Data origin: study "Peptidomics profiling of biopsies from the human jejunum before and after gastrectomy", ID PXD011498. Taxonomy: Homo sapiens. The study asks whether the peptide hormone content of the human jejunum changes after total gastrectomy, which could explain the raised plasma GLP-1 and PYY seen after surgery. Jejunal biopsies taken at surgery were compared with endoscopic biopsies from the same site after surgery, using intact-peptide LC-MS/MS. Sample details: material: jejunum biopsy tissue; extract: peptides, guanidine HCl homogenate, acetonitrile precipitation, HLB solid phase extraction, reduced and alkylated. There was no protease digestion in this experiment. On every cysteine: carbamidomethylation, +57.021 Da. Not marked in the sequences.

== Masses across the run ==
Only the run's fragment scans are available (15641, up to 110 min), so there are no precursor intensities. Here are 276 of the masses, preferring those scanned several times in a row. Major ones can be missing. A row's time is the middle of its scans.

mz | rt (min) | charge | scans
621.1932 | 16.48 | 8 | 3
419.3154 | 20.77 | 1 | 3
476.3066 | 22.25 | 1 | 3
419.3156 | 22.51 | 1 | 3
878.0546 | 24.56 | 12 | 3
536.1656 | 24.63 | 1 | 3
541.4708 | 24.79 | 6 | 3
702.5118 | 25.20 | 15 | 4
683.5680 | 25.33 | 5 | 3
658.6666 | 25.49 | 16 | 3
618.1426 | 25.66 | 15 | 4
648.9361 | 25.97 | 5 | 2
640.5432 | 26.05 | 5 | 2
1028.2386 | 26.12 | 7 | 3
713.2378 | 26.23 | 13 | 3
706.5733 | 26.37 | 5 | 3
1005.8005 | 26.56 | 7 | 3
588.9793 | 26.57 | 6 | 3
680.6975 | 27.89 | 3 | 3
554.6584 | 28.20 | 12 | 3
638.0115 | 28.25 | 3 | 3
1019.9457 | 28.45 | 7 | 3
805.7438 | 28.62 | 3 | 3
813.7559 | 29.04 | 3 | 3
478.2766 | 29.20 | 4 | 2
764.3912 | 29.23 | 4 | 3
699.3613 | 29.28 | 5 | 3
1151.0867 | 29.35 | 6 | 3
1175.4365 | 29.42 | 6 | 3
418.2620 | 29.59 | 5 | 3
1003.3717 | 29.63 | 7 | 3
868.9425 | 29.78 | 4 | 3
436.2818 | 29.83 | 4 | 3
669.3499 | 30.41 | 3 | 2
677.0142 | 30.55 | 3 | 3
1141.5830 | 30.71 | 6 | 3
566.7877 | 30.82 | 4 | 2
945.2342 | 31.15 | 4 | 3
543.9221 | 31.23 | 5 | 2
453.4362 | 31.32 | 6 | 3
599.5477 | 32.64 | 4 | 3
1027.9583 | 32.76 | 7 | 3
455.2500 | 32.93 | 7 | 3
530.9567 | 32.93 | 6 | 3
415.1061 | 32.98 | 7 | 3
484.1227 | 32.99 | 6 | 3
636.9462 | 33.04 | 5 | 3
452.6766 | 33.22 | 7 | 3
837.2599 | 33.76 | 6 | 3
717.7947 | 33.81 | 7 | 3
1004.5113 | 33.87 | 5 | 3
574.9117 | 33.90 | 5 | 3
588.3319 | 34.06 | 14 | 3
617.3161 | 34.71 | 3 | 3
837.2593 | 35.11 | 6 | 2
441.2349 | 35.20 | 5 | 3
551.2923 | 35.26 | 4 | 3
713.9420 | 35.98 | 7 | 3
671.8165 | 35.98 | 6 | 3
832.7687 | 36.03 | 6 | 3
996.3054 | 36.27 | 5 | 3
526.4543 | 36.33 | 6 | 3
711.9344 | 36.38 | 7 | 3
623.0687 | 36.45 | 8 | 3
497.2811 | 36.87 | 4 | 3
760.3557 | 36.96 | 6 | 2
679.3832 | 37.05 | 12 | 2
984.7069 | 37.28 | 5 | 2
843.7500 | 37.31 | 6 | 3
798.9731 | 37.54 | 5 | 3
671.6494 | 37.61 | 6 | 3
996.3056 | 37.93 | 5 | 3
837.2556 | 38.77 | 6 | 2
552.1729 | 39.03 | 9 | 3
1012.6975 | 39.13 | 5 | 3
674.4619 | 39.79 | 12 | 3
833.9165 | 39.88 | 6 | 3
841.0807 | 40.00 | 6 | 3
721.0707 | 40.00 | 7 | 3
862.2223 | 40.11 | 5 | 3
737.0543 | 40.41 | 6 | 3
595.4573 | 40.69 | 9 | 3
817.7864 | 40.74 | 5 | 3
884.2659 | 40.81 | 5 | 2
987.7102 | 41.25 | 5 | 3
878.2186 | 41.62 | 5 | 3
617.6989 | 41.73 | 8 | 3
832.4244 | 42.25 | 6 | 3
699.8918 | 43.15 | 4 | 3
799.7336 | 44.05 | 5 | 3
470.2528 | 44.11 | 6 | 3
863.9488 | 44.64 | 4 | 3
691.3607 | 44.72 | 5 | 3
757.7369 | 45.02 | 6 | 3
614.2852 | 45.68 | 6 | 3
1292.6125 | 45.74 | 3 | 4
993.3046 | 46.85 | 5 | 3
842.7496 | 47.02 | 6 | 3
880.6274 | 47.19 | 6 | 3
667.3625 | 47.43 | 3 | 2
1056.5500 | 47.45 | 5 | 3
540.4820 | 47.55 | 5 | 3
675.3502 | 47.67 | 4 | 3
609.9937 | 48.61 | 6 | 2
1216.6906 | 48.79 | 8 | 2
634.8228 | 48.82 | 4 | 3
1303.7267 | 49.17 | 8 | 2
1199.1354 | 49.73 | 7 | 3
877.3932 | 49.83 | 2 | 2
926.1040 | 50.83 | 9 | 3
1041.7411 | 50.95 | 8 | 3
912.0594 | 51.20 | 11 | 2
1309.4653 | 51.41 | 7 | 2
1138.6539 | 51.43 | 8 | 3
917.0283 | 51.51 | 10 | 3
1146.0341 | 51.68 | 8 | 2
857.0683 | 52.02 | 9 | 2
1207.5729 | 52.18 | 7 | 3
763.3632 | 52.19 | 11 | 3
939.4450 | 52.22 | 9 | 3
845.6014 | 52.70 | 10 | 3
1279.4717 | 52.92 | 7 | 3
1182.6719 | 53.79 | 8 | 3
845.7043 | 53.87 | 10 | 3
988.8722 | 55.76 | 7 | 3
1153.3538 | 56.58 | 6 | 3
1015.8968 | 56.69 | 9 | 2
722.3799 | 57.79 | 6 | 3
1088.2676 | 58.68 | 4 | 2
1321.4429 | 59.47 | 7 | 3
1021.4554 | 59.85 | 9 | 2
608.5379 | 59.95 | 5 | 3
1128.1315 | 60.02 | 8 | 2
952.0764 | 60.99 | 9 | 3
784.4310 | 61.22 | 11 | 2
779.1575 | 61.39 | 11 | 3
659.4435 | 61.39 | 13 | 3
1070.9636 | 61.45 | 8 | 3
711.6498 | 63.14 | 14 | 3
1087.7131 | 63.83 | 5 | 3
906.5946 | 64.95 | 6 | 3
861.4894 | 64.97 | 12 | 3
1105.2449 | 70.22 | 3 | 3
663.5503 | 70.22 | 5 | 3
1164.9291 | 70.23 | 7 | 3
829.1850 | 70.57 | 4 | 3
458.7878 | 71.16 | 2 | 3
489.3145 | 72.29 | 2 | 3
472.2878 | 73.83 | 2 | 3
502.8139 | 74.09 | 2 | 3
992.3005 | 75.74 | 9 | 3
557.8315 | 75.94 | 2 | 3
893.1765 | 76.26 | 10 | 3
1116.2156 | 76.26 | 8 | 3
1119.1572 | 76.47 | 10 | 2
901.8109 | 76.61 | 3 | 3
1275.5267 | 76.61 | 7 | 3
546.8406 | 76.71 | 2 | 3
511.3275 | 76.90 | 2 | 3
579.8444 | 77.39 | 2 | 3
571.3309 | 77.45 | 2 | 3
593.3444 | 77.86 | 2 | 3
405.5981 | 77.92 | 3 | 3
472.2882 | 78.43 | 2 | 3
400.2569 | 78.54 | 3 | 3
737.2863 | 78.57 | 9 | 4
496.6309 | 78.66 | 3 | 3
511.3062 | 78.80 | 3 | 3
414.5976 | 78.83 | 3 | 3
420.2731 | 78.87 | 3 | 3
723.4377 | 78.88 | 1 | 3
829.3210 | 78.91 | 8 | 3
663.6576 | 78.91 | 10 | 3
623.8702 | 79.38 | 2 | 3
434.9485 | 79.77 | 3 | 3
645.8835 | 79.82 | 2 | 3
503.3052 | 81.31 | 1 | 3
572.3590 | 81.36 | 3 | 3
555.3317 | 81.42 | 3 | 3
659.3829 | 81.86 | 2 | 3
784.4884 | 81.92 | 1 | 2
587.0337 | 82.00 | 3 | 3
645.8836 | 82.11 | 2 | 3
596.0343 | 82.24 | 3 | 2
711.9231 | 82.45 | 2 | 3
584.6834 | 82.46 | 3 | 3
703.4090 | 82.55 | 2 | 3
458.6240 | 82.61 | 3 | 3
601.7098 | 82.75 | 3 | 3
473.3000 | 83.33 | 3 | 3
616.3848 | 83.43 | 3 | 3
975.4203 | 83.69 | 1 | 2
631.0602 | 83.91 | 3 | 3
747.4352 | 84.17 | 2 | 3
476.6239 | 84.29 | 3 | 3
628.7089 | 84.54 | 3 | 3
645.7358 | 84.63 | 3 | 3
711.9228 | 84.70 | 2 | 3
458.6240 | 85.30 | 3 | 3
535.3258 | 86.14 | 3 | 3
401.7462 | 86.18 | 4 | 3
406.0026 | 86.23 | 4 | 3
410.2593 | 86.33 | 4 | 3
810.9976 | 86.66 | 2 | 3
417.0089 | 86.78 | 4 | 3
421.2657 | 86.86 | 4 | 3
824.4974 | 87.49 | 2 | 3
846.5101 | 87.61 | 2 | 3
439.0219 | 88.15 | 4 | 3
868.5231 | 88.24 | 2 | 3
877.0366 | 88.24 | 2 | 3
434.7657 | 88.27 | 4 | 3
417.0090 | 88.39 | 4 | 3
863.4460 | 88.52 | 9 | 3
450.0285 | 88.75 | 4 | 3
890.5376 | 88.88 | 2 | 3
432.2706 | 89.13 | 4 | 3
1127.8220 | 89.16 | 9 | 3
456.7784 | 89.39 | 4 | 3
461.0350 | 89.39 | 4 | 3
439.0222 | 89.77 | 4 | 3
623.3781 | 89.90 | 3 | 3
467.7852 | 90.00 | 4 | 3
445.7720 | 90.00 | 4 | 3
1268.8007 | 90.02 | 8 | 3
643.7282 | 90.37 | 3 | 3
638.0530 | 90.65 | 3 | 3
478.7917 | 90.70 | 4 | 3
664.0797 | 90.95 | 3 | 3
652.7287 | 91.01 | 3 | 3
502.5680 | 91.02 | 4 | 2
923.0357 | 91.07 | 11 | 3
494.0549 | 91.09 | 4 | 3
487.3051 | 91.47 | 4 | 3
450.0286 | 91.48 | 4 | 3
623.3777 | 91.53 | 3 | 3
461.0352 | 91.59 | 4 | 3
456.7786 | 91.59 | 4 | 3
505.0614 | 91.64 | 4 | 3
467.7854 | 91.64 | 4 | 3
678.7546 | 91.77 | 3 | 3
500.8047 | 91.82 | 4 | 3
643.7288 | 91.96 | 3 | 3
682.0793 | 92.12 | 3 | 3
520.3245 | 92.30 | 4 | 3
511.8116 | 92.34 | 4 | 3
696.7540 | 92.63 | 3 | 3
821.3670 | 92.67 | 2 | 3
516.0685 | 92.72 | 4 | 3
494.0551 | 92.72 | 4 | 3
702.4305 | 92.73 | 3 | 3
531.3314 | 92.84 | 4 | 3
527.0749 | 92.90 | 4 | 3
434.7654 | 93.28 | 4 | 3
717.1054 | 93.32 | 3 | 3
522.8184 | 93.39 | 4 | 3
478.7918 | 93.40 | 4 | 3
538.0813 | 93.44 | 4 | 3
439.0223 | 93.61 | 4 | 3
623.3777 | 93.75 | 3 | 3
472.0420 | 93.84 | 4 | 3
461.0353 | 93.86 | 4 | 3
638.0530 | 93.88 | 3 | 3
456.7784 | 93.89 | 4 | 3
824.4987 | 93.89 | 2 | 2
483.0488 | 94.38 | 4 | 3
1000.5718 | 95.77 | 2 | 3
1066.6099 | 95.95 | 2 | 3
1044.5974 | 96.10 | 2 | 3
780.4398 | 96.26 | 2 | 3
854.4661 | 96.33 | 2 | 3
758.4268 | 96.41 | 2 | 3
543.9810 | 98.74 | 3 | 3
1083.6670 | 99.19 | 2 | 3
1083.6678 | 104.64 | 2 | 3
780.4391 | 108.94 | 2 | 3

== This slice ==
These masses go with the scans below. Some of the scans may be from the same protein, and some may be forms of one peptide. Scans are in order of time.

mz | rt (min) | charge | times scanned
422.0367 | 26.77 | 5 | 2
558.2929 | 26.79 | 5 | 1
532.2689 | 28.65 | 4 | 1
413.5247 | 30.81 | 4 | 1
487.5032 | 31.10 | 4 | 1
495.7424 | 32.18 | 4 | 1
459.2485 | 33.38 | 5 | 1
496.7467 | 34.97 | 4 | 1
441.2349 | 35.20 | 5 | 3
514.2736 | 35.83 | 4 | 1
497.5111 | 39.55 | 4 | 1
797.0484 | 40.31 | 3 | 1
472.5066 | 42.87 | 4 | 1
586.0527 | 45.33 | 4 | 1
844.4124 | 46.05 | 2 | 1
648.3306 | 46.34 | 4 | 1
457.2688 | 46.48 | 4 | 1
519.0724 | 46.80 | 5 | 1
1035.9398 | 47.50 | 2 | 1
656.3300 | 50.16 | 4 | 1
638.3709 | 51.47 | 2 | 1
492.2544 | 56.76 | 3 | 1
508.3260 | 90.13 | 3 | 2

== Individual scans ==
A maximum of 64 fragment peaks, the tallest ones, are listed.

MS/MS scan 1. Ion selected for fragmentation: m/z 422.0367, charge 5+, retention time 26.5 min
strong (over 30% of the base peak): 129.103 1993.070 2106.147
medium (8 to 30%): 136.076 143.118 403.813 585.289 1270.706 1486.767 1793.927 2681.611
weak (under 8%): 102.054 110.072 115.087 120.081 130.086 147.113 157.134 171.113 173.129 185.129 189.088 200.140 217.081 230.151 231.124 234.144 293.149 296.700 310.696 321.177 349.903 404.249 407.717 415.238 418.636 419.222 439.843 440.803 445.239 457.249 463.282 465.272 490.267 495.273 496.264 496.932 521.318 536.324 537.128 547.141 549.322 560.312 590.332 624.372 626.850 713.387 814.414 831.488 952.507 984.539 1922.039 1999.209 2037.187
Likeliest peptide: LAKHAVSEGTKAVTKYTSSK
Probability: 0.99
From: Histone H2B type 3-B (H2BC26, Q8N257) (or a close relative)
Interpreted peaks:
- 147.113: y1
- 234.144: y2
- 321.177: y3
- 585.289: y5
- 293.149: y5^2
- 713.387: y6
- 407.717: y7^2
- 457.249: y8^2
- 984.539: y9
- 1270.706: y12
- 1486.767: y14
- 496.264: y14^3
- 1793.927: y17
- 1922.039: y18
- 1993.070: y19
- 185.129: b2
- 521.318: b5
- 310.696: b6^2
- 465.272: b14^3
- 129.103: y1-H2O
- 130.086: y1-NH3
- 626.850: y12-H2O^2
- 952.507: y18-H2O^2
- 157.134: a2
- 418.636: p-NH3^5
- 2106.147: p
- 102.054: E immonium
- 110.072: H immonium
- 136.076: Y immonium

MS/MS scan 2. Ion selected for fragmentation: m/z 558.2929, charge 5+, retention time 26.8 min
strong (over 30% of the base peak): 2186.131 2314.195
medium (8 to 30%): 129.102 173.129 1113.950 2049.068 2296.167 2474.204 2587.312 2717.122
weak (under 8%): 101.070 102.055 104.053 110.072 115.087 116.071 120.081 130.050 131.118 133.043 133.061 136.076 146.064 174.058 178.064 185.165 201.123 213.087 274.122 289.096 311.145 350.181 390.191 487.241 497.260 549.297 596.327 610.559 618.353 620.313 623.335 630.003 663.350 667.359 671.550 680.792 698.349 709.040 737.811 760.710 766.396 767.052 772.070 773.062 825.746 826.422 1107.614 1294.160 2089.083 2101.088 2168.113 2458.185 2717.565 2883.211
Likeliest peptide: TVLCQPTGGKARLTEGCSFRRKQH
Probability: 0.90
From: Small ribosomal subunit protein eS27 (RPS27, P42677) (or a close relative)
Interpreted peaks:
- 663.350: y17^3
- 2089.083: y18
- 2186.131: y19
- 2314.195: y20
- 772.070: y20^3
- 2587.312: y22
- 1294.160: y22^2
- 201.123: b2
- 2168.113: y19-H2O
- 2296.167: y20-H2O
- 173.129: a2
- 274.122: internal LC
- 289.096: internal CQ
- 101.070: Q immonium
- 102.055: E immonium
- 110.072: H immonium
- 120.081: F immonium
- 133.043: C(cam) immonium

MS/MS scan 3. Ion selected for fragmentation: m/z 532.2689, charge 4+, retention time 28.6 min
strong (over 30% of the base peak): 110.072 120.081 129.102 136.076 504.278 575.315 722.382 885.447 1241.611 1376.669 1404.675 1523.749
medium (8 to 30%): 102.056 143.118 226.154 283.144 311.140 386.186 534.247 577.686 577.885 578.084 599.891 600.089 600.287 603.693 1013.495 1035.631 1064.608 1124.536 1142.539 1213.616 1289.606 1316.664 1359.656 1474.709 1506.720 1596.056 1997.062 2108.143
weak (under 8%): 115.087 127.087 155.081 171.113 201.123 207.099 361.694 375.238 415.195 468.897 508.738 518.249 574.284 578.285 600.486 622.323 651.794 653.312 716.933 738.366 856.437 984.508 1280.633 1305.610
Likeliest peptide: PKCPKCNKEVYFAERVT
Probability: 0.98
From: Cysteine-rich protein 1 (CRIP1, P50238)
Interpreted peaks:
- 375.238: y3
- 504.278: y4
- 575.315: y5
- 722.382: y6
- 361.694: y6^2
- 885.447: y7
- 984.508: y8
- 226.154: b2
- 386.186: b3
- 1013.495: b8
- 1142.539: b9
- 1241.611: b10
- 1404.675: b11
- 468.897: b11^3
- 102.056: y1-H2O
- 201.123: y2-H2O
- 1124.536: b9-H2O
- 1213.616: a10
- 283.144: internal YF-CO
- 311.140: internal YF
- 120.081: F immonium
- 136.076: Y immonium

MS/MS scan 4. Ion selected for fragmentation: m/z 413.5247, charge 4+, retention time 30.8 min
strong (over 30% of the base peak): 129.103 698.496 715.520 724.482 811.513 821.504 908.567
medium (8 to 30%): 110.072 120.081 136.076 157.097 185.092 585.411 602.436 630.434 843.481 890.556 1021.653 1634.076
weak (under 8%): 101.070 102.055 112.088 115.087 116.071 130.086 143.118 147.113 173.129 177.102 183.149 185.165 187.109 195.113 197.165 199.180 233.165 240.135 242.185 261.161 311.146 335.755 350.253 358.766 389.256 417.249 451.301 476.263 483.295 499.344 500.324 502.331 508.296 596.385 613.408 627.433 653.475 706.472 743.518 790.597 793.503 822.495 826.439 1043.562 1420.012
Likeliest peptide: KLKFIIPSPKRPVK
Probability: 0.99
From: Apolipoprotein B-100 (APOB, P04114)
Interpreted peaks:
- 147.113: y1
- 627.433: y5
- 724.482: y6
- 811.513: y7
- 908.567: y8
- 1021.653: y9
- 242.185: b2
- 630.434: b5
- 743.518: b6
- 502.331: b13^3
- 129.103: y1-H2O
- 130.086: y1-NH3
- 793.503: y7-H2O
- 890.556: y8-H2O
- 500.324: b4-NH3
- 613.408: b5-NH3
- 602.436: a5
- 715.520: a6
- 157.097: internal PS-CO
- 185.092: internal PS
- 233.165: internal FI-CO
- 261.161: internal FI
- 389.256: internal LKF
- 112.088: R-NH3 immonium
- 120.081: F immonium

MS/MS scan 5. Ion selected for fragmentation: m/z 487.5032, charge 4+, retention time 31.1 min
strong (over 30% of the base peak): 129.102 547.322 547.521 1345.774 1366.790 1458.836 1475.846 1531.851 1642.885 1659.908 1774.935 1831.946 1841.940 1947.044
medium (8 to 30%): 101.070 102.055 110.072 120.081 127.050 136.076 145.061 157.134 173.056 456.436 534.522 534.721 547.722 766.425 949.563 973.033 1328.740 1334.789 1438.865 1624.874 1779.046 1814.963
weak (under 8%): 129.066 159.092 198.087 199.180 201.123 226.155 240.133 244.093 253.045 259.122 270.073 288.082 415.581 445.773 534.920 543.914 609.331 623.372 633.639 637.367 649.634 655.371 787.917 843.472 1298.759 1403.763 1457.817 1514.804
Likeliest peptide: DGDQWTLSRKRLSCPK
Probability: 0.90
From: Complement C4-A (C4A, P0C0L4) (or a close relative)
Interpreted peaks:
- 415.581: y10^3
- 1345.774: y11
- 1531.851: y12
- 766.425: y12^2
- 1659.908: y13
- 1774.935: y14
- 1831.946: y15
- 173.056: b2
- 288.082: b3
- 129.102: y1-H2O
- 226.155: y2-H2O
- 1328.740: y11-NH3
- 1514.804: y12-NH3
- 1642.885: y13-NH3
- 270.073: b3-H2O
- 145.061: a2
- 201.123: internal LS
- 244.093: internal DQ
- 101.070: Q immonium
- 159.092: W immonium

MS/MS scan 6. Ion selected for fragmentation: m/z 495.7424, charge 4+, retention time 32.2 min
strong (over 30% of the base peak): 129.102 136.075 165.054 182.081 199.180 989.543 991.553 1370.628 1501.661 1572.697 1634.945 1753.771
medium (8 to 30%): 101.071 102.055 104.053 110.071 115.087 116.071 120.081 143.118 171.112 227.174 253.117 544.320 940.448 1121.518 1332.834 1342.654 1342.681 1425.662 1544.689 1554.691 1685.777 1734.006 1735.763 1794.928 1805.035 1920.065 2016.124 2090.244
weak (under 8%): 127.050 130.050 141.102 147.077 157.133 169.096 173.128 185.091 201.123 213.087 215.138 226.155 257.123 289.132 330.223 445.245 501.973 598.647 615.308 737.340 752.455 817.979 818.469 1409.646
Likeliest peptide: IIGGTECKPHSRPYMAY
Probability: 0.90
From: Chymase (CMA1, P23946)
Interpreted peaks:
- 182.081: y1
- 253.117: y2
- 1121.518: y9
- 1409.646: y11
- 1753.771: y15
- 227.174: b2
- 1735.763: y15-H2O
- 199.180: a2
- 102.055: E immonium
- 104.053: M immonium
- 110.071: H immonium
- 136.075: Y immonium

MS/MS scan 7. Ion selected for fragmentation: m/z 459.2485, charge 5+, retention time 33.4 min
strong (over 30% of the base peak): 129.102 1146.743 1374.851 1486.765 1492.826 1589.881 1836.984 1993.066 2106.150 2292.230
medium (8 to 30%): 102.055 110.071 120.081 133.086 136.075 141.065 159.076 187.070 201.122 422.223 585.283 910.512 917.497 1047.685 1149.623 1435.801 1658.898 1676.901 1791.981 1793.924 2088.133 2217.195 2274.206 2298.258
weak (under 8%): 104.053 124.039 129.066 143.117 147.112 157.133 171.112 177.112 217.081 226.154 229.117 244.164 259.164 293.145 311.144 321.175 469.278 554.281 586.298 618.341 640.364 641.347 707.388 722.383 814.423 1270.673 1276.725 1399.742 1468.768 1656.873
Compared with scan 1, this peptide measures about 186.06 Da heavier. Recurring here: scan 1's y1, y3, y5, y5^2, y14, y17 and y19. Shifted by that mass: scan 1's b5 to 707.388 (b7 here).
Likeliest peptide: GELAKHAVSEGTKAVTKYTSSK
Probability: 0.99
From: Histone H2B type 3-B (H2BC26, Q8N257) (or a close relative)
Interpreted peaks:
- 147.112: y1
- 321.175: y3
- 422.223: y4
- 585.283: y5
- 293.145: y5^2
- 814.423: y7
- 1399.742: y13
- 1486.765: y14
- 1656.873: y16
- 1793.924: y17
- 641.347: y18^3
- 1993.066: y19
- 2106.150: y20
- 187.070: b2
- 707.388: b7
- 129.102: y1-H2O
- 1468.768: y14-H2O
- 2088.133: y20-H2O
- 2217.195: y21-H2O
- 618.341: b6-H2O
- 159.076: a2
- 102.055: E immonium
- 110.071: H immonium
- 136.075: Y immonium

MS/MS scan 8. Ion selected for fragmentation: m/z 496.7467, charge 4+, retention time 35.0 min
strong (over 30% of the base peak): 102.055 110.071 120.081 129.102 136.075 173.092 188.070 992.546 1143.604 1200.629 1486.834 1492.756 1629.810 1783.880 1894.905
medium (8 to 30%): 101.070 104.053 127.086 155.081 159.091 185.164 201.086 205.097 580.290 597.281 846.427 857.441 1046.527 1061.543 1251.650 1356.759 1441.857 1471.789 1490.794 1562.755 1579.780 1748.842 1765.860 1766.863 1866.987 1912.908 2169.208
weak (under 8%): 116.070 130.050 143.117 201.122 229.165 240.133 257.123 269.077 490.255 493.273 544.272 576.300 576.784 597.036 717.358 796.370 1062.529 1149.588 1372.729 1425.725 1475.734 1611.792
Likeliest peptide: AEGPHGQFVSEKRVEQW
Probability: 0.99
From: Carbonyl reductase [NADPH] 1 (CBR1, P16152)
Interpreted peaks:
- 205.097: y1
- 717.358: y5
- 1061.543: y8
- 1492.756: y12
- 1629.810: y13
- 576.300: y14^3
- 1783.880: y15
- 1912.908: y16
- 201.086: b2
- 1475.734: y12-NH3
- 1611.792: y13-H2O
- 1765.860: y15-H2O
- 1766.863: y15-NH3
- 1894.905: y16-H2O
- 173.092: a2
- 127.086: internal GP-CO
- 155.081: internal GP
- 101.070: Q immonium
- 102.055: E immonium
- 110.071: H immonium
- 120.081: F immonium
- 159.091: W immonium

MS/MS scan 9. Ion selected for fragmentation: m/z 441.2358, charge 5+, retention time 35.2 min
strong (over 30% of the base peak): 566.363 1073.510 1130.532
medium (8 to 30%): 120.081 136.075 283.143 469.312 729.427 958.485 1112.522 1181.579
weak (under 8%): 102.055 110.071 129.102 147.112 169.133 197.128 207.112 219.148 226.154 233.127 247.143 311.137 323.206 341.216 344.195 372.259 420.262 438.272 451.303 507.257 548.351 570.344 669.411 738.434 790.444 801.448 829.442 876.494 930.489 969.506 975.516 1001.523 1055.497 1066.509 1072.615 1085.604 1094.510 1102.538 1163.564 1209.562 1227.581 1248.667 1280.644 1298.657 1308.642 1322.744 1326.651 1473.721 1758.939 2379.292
Likeliest peptide: SRGLRVCEDGPVFYPPPKK
Probability: 0.99
From: Ribonuclease T2 (RNASET2, O00584)
Interpreted peaks:
- 147.112: y1
- 372.259: y3
- 469.312: y4
- 566.363: y5
- 729.427: y6
- 876.494: y7
- 1072.615: y9
- 570.344: b5
- 669.411: b6
- 829.442: b7
- 958.485: b8
- 1073.510: b9
- 1130.532: b10
- 1227.581: b11
- 1326.651: b12
- 1473.721: b13
- 129.102: y1-H2O
- 451.303: y4-H2O
- 1055.497: b9-H2O
- 1112.522: b10-H2O
- 1308.642: b12-H2O
- 801.448: a7
- 930.489: a8
- 1102.538: a10
- 1298.657: a12
- 169.133: internal PV-CO
- 197.128: internal PV
- 219.148: internal VF-CO
- 226.154: internal PK
- 247.143: internal VF
- 283.143: internal FY-CO
- 311.137: internal FY
- 323.206: internal PPK
- 344.195: internal PVF
- 420.262: internal PPPK
- 507.257: internal PVFY
- 102.055: E immonium
- 120.081: F immonium
- 136.075: Y immonium

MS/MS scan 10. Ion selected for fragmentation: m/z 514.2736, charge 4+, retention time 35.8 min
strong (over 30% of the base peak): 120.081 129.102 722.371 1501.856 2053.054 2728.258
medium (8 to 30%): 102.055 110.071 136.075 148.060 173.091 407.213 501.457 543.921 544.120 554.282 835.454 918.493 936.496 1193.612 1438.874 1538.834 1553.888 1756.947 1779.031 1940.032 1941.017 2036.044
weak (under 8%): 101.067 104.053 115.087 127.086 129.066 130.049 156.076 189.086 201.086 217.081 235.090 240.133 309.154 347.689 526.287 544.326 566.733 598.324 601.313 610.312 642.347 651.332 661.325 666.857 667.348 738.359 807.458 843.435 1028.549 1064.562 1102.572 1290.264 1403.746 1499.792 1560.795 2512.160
Likeliest peptide: [Acetyl]-AHRFPALTQEQKKELSE
Probability: 0.99
From: Fructose-bisphosphate aldolase B (ALDOB, P05062)
Interpreted peaks:
- 148.060: y1
- 235.090: y2
- 610.312: y10^2
- 666.857: y11^2
- 1403.746: y12
- 1941.017: y16
- 407.213: b3
- 554.282: b4
- 651.332: b5
- 722.371: b6
- 835.454: b7
- 936.496: b8
- 1064.562: b9
- 1193.612: b10
- 661.325: b11^2
- 130.049: y1-H2O
- 217.081: y2-H2O
- 601.313: y10-H2O^2
- 918.493: b8-H2O
- 526.287: a4
- 807.458: a7
- 102.055: E immonium
- 110.071: H immonium
- 120.081: F immonium

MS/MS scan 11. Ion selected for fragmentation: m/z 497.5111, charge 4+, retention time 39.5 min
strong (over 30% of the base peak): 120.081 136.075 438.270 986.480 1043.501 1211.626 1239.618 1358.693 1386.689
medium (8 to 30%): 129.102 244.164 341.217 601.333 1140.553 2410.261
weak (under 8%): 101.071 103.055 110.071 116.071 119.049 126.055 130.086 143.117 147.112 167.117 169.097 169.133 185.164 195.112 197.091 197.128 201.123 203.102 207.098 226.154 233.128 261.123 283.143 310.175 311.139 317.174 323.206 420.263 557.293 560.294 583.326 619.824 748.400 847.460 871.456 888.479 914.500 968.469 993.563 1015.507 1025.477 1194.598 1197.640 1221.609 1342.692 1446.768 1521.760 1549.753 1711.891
Likeliest peptide: RGLRVCEDGPVFYPPPK
Probability: 0.99
From: Ribonuclease T2 (RNASET2, O00584)
Interpreted peaks:
- 147.112: y1
- 244.164: y2
- 341.217: y3
- 438.270: y4
- 601.333: y5
- 748.400: y6
- 847.460: y7
- 871.456: b7
- 986.480: b8
- 1043.501: b9
- 1140.553: b10
- 1239.618: b11
- 1386.689: b12
- 1549.753: b13
- 129.102: y1-H2O
- 130.086: y1-NH3
- 226.154: y2-H2O
- 323.206: y3-H2O
- 968.469: b8-H2O
- 1221.609: b11-H2O
- 1015.507: a9
- 1211.626: a11
- 1358.693: a12
- 1521.760: a13
- 167.117: internal PP-CO
- 169.133: internal PV-CO
- 195.112: internal PP
- 197.128: internal PV
- 233.128: internal YP-CO
- 261.123: internal YP
- 283.143: internal FY-CO
- 311.139: internal FY
- 120.081: F immonium
- 136.075: Y immonium

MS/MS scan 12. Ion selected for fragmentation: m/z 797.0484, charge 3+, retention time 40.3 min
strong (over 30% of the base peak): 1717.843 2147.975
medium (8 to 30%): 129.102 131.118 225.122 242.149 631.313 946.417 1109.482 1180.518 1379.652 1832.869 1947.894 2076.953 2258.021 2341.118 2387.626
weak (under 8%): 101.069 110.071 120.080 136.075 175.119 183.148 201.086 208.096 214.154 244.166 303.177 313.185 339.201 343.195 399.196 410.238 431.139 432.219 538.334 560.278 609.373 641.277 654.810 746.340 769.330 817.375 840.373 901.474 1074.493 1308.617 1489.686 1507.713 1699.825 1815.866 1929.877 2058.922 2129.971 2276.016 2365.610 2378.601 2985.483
Likeliest peptide: LQAEDDPLQAKAYEADAQEQR
Probability: 0.99
From: Defensin-6 (DEFA6, Q01524)
Interpreted peaks:
- 175.119: y1
- 303.177: y2
- 432.219: y3
- 560.278: y4
- 631.313: y5
- 746.340: y6
- 817.375: y7
- 946.417: y8
- 1109.482: y9
- 1180.518: y10
- 1308.617: y11
- 654.810: y11^2
- 1379.652: y12
- 1507.713: y13
- 1717.843: y15
- 1832.869: y16
- 1947.894: y17
- 2076.953: y18
- 2147.975: y19
- 1074.493: y19^2
- 2276.016: y20
- 242.149: b2
- 313.185: b3
- 769.330: b7
- 1489.686: y13-H2O
- 1699.825: y15-H2O
- 1929.877: y17-H2O
- 2058.922: y18-H2O
- 2129.971: y19-H2O
- 2258.021: y20-H2O
- 225.122: b2-NH3
- 214.154: a2
- 201.086: internal AE
- 339.201: internal PLQ
- 410.238: internal PLQA
- 431.139: internal AEDD
- 538.334: internal PLQAK
- 609.373: internal PLQAKA
- 101.069: Q immonium
- 136.075: Y immonium

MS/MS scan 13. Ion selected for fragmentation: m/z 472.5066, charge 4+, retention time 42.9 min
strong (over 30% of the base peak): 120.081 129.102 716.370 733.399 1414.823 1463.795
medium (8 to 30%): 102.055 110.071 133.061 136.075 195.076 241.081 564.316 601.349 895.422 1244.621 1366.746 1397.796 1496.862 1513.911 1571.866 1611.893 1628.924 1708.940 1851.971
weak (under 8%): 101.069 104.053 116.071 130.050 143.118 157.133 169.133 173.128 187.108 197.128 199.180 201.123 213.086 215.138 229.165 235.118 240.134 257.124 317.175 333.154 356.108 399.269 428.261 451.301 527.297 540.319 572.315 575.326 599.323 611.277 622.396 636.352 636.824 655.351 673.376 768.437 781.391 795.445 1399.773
Likeliest peptide: EEDVRVANLKPRISFN
Probability: 0.90
From: Angiotensin-converting enzyme 2 (ACE2, Q9BYF1)
Interpreted peaks:
- 133.061: y1
- 636.352: y5
- 733.399: y6
- 1414.823: y12
- 1513.911: y13
- 1628.924: y14
- 716.370: y6-NH3
- 1397.796: y12-NH3
- 1496.862: y13-NH3
- 1611.893: y14-NH3
- 241.081: b2-H2O
- 356.108: b3-H2O
- 611.277: b5-H2O
- 781.391: b7-H2O
- 895.422: b8-H2O
- 795.445: b14-H2O^2
- 102.055: a1
- 173.128: internal IS-CO
- 201.123: internal IS
- 601.349: internal PRISF
- 120.081: F immonium

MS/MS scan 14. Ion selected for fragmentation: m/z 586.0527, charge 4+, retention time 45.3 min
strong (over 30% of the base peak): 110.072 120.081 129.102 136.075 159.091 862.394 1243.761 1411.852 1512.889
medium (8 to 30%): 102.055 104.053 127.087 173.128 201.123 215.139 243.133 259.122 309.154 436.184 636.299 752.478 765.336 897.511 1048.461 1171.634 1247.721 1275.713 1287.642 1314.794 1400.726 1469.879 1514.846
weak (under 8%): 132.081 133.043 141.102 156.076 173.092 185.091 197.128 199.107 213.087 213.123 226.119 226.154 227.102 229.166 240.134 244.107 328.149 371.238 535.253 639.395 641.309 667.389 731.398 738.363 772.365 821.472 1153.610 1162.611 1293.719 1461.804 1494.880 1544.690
Likeliest peptide: EWKKLIMVQHWPETVCEK
Probability: 0.90
From: Ribonuclease T2 (RNASET2, O00584)
Interpreted peaks:
- 436.184: y3
- 535.253: y4
- 636.299: y5
- 765.336: y6
- 862.394: y7
- 1048.461: y8
- 772.365: y12^2
- 1293.719: b10
- 129.102: y1-H2O
- 259.122: y4-H2O^2
- 667.389: b5-H2O
- 1275.713: b10-H2O
- 1461.804: b11-H2O
- 731.398: b11-H2O^2
- 102.055: a1
- 328.149: internal PET
- 104.053: M immonium
- 110.072: H immonium
- 133.043: C(cam) immonium
- 159.091: W immonium

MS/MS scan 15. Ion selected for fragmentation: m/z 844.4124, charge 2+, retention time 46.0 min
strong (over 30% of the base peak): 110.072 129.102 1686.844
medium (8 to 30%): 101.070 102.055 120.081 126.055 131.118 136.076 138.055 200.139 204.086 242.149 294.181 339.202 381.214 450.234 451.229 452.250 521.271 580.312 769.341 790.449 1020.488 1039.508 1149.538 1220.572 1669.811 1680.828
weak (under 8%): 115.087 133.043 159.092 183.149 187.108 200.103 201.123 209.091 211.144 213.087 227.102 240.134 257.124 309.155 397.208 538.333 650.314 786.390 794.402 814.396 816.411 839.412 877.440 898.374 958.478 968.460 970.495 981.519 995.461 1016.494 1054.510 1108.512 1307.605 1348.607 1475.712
Likeliest peptide: EPLQAEDDPLQAKAY
Probability: 0.99
From: Defensin-6 (DEFA6, Q01524)
Interpreted peaks:
- 381.214: y3
- 452.250: y4
- 580.312: y5
- 790.449: y7
- 1020.488: y9
- 1149.538: y10
- 1220.572: y11
- 227.102: b2
- 898.374: b8
- 1108.512: b10
- 1307.605: b12
- 209.091: b2-H2O
- 450.234: b4-H2O
- 521.271: b5-H2O
- 650.314: b6-H2O
- 102.055: a1
- 339.202: internal PLQ
- 538.333: internal PLQAK
- 101.070: Q immonium
- 136.076: Y immonium

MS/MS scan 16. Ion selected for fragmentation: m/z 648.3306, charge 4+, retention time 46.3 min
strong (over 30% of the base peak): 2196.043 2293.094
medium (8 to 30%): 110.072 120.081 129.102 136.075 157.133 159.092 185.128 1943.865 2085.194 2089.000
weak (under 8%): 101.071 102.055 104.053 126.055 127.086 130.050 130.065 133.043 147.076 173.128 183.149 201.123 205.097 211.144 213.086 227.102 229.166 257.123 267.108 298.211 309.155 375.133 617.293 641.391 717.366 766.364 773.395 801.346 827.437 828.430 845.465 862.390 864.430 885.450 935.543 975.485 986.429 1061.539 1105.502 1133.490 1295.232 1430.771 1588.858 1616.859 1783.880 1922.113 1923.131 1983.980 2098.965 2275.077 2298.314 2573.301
Relative to scan 8, this peptide measures about 606.34 Da heavier. The peaks in common include scan 8's y1, y5, y8 and y15.
Likeliest peptide: ALLPPDAEGPHGQFVSEKRVEQW
Probability: 0.99
From: Carbonyl reductase [NADPH] 1 (CBR1, P16152)
Interpreted peaks:
- 205.097: y1
- 717.366: y5
- 845.465: y6
- 1061.539: y8
- 1783.880: y15
- 1983.980: y17
- 2098.965: y18
- 2196.043: y19
- 2293.094: y20
- 185.128: b2
- 298.211: b3
- 828.430: y6-NH3
- 2275.077: y20-H2O
- 157.133: a2
- 183.149: internal LP-CO
- 211.144: internal LP
- 213.086: internal PD
- 101.071: Q immonium
- 102.055: E immonium
- 110.072: H immonium
- 120.081: F immonium
- 159.092: W immonium

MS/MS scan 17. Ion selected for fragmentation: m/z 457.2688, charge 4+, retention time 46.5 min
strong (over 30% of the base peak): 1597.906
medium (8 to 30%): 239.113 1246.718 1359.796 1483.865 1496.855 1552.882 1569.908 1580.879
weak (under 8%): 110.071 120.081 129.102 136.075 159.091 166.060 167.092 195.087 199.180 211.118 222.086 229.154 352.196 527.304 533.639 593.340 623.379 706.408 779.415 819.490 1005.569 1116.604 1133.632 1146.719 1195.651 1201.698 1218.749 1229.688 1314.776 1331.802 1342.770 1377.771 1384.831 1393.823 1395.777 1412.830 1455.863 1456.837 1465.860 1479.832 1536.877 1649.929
Likeliest peptide: THILQWLKRVHANPL
Probability: 0.99
From: Apolipoprotein B-100 (APOB, P04114)
Interpreted peaks:
- 229.154: y2
- 239.113: b2
- 352.196: b3
- 593.340: b5
- 779.415: b6
- 1412.830: b11
- 1483.865: b12
- 1597.906: b13
- 1395.777: b11-NH3
- 1465.860: b12-H2O
- 1580.879: b13-NH3
- 211.118: a2
- 1384.831: a11
- 1455.863: a12
- 1569.908: a13
- 110.071: H immonium
- 159.091: W immonium

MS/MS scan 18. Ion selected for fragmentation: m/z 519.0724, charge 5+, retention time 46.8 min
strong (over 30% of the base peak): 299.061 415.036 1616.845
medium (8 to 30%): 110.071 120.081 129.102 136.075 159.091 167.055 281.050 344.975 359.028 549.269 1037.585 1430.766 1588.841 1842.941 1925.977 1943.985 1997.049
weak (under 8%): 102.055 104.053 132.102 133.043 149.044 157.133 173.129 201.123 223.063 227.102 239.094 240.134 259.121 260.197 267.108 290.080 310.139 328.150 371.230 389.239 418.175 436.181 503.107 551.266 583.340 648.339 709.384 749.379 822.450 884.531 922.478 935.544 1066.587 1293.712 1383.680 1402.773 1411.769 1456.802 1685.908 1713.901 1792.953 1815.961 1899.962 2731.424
Likeliest peptide: HEWKKLIMVQHWPETVCEKI
Probability: 0.99
From: Ribonuclease T2 (RNASET2, O00584)
Interpreted peaks:
- 132.102: y1
- 260.197: y2
- 389.239: y3
- 549.269: y4
- 648.339: y5
- 749.379: y6
- 267.108: b2
- 709.384: b5
- 822.450: b6
- 935.544: b7
- 1066.587: b8
- 1293.712: b10
- 1430.766: b11
- 1616.845: b12
- 1713.901: b13
- 1842.941: b14
- 1943.985: b15
- 371.230: y3-H2O
- 1925.977: b15-H2O
- 1402.773: a11
- 1685.908: a13
- 310.139: internal PET-H2O
- 328.150: internal PET
- 418.175: internal CEK
- 102.055: E immonium
- 104.053: M immonium
- 110.071: H immonium
- 133.043: C(cam) immonium
- 159.091: W immonium

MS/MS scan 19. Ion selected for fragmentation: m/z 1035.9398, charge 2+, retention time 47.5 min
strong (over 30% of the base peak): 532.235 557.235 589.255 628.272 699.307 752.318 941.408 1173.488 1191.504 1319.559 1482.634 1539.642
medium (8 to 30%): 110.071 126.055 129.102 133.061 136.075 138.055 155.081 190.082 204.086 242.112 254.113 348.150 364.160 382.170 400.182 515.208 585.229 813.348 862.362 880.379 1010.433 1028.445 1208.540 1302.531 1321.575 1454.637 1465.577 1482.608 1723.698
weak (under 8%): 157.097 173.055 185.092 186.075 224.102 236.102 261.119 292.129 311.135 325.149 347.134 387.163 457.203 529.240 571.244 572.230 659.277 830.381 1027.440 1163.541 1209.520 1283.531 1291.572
Likeliest peptide: [Acetyl]-VDYHAANQSYQYGPSSAGN
Probability: 0.99
From: Alpha-actinin-4 (ACTN4, O43707)
Interpreted peaks:
- 133.061: y1
- 190.082: y2
- 261.119: y3
- 348.150: y4
- 532.235: y6
- 589.255: y7
- 752.318: y8
- 880.379: y9
- 557.235: b4
- 628.272: b5
- 699.307: b6
- 813.348: b7
- 941.408: b8
- 1028.445: b9
- 1191.504: b10
- 1319.559: b11
- 1482.634: b12
- 1539.642: b13
- 862.362: b15^2
- 173.055: y2-NH3
- 515.208: y6-NH3
- 571.244: y7-H2O
- 572.230: y7-NH3
- 1010.433: b9-H2O
- 1173.488: b10-H2O
- 1302.531: b11-NH3
- 529.240: a4
- 1291.572: a11
- 1454.637: a12
- 1027.440: p-NH3^2
- 155.081: internal GP
- 157.097: internal PS-CO
- 185.092: internal PS
- 224.102: internal GPS-H2O
- 242.112: internal GPS
- 292.129: internal YQ
- 400.182: internal PSSAG
- 110.071: H immonium
- 136.075: Y immonium

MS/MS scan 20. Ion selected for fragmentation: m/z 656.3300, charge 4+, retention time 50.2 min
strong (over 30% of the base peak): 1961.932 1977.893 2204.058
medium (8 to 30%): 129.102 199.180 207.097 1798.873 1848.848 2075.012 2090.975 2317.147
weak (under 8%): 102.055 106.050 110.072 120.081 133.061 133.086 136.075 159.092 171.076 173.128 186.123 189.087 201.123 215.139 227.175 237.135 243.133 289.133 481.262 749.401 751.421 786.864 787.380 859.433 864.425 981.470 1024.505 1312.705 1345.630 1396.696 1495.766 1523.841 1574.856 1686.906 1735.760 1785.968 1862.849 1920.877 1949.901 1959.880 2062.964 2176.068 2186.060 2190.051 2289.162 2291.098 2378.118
Likeliest peptide: IIGGTECKPHSRPYMAYLEIVTS
Probability: 0.90
From: Chymase (CMA1, P23946)
Interpreted peaks:
- 106.050: y1
- 207.097: y2
- 227.175: b2
- 859.433: b8
- 864.425: b15^2
- 1798.873: b16
- 1961.932: b17
- 981.470: b17^2
- 2075.012: b18
- 2204.058: b19
- 2317.147: b20
- 189.087: y2-H2O
- 2378.118: y21-H2O
- 2186.060: b19-H2O
- 199.180: a2
- 2176.068: a19
- 2289.162: a20
- 173.128: internal VT-CO
- 201.123: internal VT
- 215.139: internal LE-CO
- 243.133: internal LE
- 289.133: internal CK
- 102.055: E immonium
- 110.072: H immonium
- 136.075: Y immonium

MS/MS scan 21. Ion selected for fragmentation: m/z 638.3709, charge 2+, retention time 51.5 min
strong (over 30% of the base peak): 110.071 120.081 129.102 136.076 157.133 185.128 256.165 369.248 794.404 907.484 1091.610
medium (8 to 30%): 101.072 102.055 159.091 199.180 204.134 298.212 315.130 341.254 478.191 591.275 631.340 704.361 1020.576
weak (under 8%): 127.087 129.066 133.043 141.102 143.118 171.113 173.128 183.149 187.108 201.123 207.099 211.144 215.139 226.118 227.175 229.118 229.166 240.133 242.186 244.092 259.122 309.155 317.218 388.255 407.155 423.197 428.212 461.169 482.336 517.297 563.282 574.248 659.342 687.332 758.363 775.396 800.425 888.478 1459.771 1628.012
Likeliest peptide: ALALIYNEALKG
Probability: 0.99
From: Protein S100-A6 (S100A6, P06703)
Interpreted peaks:
- 204.134: y2
- 317.218: y3
- 388.255: y4
- 517.297: y5
- 631.340: y6
- 794.404: y7
- 907.484: y8
- 1020.576: y9
- 1091.610: y10
- 185.128: b2
- 256.165: b3
- 369.248: b4
- 482.336: b5
- 888.478: b8
- 187.108: y2-NH3
- 157.133: a2
- 341.254: a4
- 199.180: internal LI-CO
- 227.175: internal LI
- 242.186: internal LK
- 244.092: internal NE
- 298.212: internal LAL
- 315.130: internal NEA
- 407.155: internal YNE
- 428.212: internal NEAL
- 478.191: internal YNEA
- 102.055: E immonium
- 136.076: Y immonium

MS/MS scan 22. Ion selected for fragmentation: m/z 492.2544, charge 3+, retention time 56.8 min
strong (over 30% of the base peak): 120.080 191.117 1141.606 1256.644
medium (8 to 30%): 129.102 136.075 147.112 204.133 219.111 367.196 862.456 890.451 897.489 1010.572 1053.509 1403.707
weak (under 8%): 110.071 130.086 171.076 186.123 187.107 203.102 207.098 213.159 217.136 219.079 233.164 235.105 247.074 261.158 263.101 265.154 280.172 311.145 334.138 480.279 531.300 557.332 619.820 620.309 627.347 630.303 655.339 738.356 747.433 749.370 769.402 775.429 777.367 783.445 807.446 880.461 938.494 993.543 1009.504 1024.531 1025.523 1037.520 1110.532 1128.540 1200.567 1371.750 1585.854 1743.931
Likeliest peptide: AFDMINRFIYGK
Probability: 0.99
From: Probable serine carboxypeptidase CPVL (CPVL, Q9H3G5)
Interpreted peaks:
- 147.112: y1
- 204.133: y2
- 367.196: y3
- 480.279: y4
- 627.347: y5
- 783.445: y6
- 897.489: y7
- 1010.572: y8
- 1141.606: y9
- 1256.644: y10
- 1403.707: y11
- 219.111: b2
- 334.138: b3
- 129.102: y1-H2O
- 130.086: y1-NH3
- 186.123: y2-H2O
- 187.107: y2-NH3
- 880.461: y7-NH3
- 993.543: y8-NH3
- 619.820: y10-H2O^2
- 620.309: y10-NH3^2
- 191.117: a2
- 219.079: internal DM-CO
- 233.164: internal FI-CO
- 235.105: internal FD-CO
- 247.074: internal DM
- 261.158: internal FI
- 263.101: internal FD
- 531.300: internal INRF
- 120.080: F immonium
- 136.075: Y immonium

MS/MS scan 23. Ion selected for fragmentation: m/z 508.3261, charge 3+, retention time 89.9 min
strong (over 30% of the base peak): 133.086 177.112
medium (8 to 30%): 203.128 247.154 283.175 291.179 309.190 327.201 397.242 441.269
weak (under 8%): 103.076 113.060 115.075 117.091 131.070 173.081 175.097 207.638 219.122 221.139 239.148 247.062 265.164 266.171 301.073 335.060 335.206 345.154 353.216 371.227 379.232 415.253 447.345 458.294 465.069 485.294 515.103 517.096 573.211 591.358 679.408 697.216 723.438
Likeliest peptide: unknown

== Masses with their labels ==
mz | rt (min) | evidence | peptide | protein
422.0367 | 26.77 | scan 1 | LAKHAVSEGTKAVTKYTSSK | H2BC26 (or a close relative)
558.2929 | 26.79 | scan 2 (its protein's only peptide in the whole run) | TVLCQPTGGKARLTEGCSFRRKQH | RPS27 (or a close relative) (rests on one peptide)
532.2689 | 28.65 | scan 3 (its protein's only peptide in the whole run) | PKCPKCNKEVYFAERVT | CRIP1 (rests on one peptide)
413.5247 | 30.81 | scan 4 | KLKFIIPSPKRPVK | APOB
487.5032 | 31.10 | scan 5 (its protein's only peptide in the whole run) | DGDQWTLSRKRLSCPK | C4A (or a close relative) (rests on one peptide)
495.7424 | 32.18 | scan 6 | IIGGTECKPHSRPYMAY | CMA1
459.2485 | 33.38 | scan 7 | GELAKHAVSEGTKAVTKYTSSK | H2BC26 (or a close relative)
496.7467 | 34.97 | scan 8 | AEGPHGQFVSEKRVEQW | CBR1
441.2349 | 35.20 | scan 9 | SRGLRVCEDGPVFYPPPKK | RNASET2
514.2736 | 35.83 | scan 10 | [Acetyl]-AHRFPALTQEQKKELSE | ALDOB
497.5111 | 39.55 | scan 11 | RGLRVCEDGPVFYPPPK | RNASET2
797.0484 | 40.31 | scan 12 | LQAEDDPLQAKAYEADAQEQR | DEFA6
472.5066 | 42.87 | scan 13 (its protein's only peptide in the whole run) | EEDVRVANLKPRISFN | ACE2 (rests on one peptide)
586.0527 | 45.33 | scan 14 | EWKKLIMVQHWPETVCEK | RNASET2
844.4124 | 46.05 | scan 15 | EPLQAEDDPLQAKAY | DEFA6
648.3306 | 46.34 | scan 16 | ALLPPDAEGPHGQFVSEKRVEQW | CBR1
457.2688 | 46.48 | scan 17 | THILQWLKRVHANPL | APOB
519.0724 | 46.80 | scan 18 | HEWKKLIMVQHWPETVCEKI | RNASET2
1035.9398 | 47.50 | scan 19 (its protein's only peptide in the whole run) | [Acetyl]-VDYHAANQSYQYGPSSAGN | ACTN4 (rests on one peptide)
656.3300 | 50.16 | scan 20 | IIGGTECKPHSRPYMAYLEIVTS | CMA1
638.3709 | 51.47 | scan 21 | ALALIYNEALKG | S100A6
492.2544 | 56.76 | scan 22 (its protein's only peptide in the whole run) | AFDMINRFIYGK | CPVL (rests on one peptide)
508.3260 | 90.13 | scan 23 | unlabelled | -

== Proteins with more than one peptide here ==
- Scans 1 and 7: 2 peptides of Histone H2B type 3-B (H2BC26, Q8N257). These scans cover residues 105-126 of its 126 residues. Each could also come from a close relative.
- Scans 4 and 17: 2 peptides of Apolipoprotein B-100 (APOB, P04114). These scans cover residues 392-406 and 921-934 of its 4563 residues.
- Scans 6 and 20: 2 peptides of Chymase (CMA1, P23946). These scans cover residues 22-44 of its 247 residues.
- Scans 8 and 16: 2 peptides of Carbonyl reductase [NADPH] 1 (CBR1, P16152). These scans cover residues 255-277 of its 277 residues.
- Scans 9, 11, 14 and 18: 4 peptides of Ribonuclease T2 (RNASET2, O00584). These scans cover residues 32-51 and 235-253 of its 256 residues.
- Scans 12 and 15: 2 peptides of Defensin-6 (DEFA6, Q01524). These scans cover residues 20-42 of its 100 residues.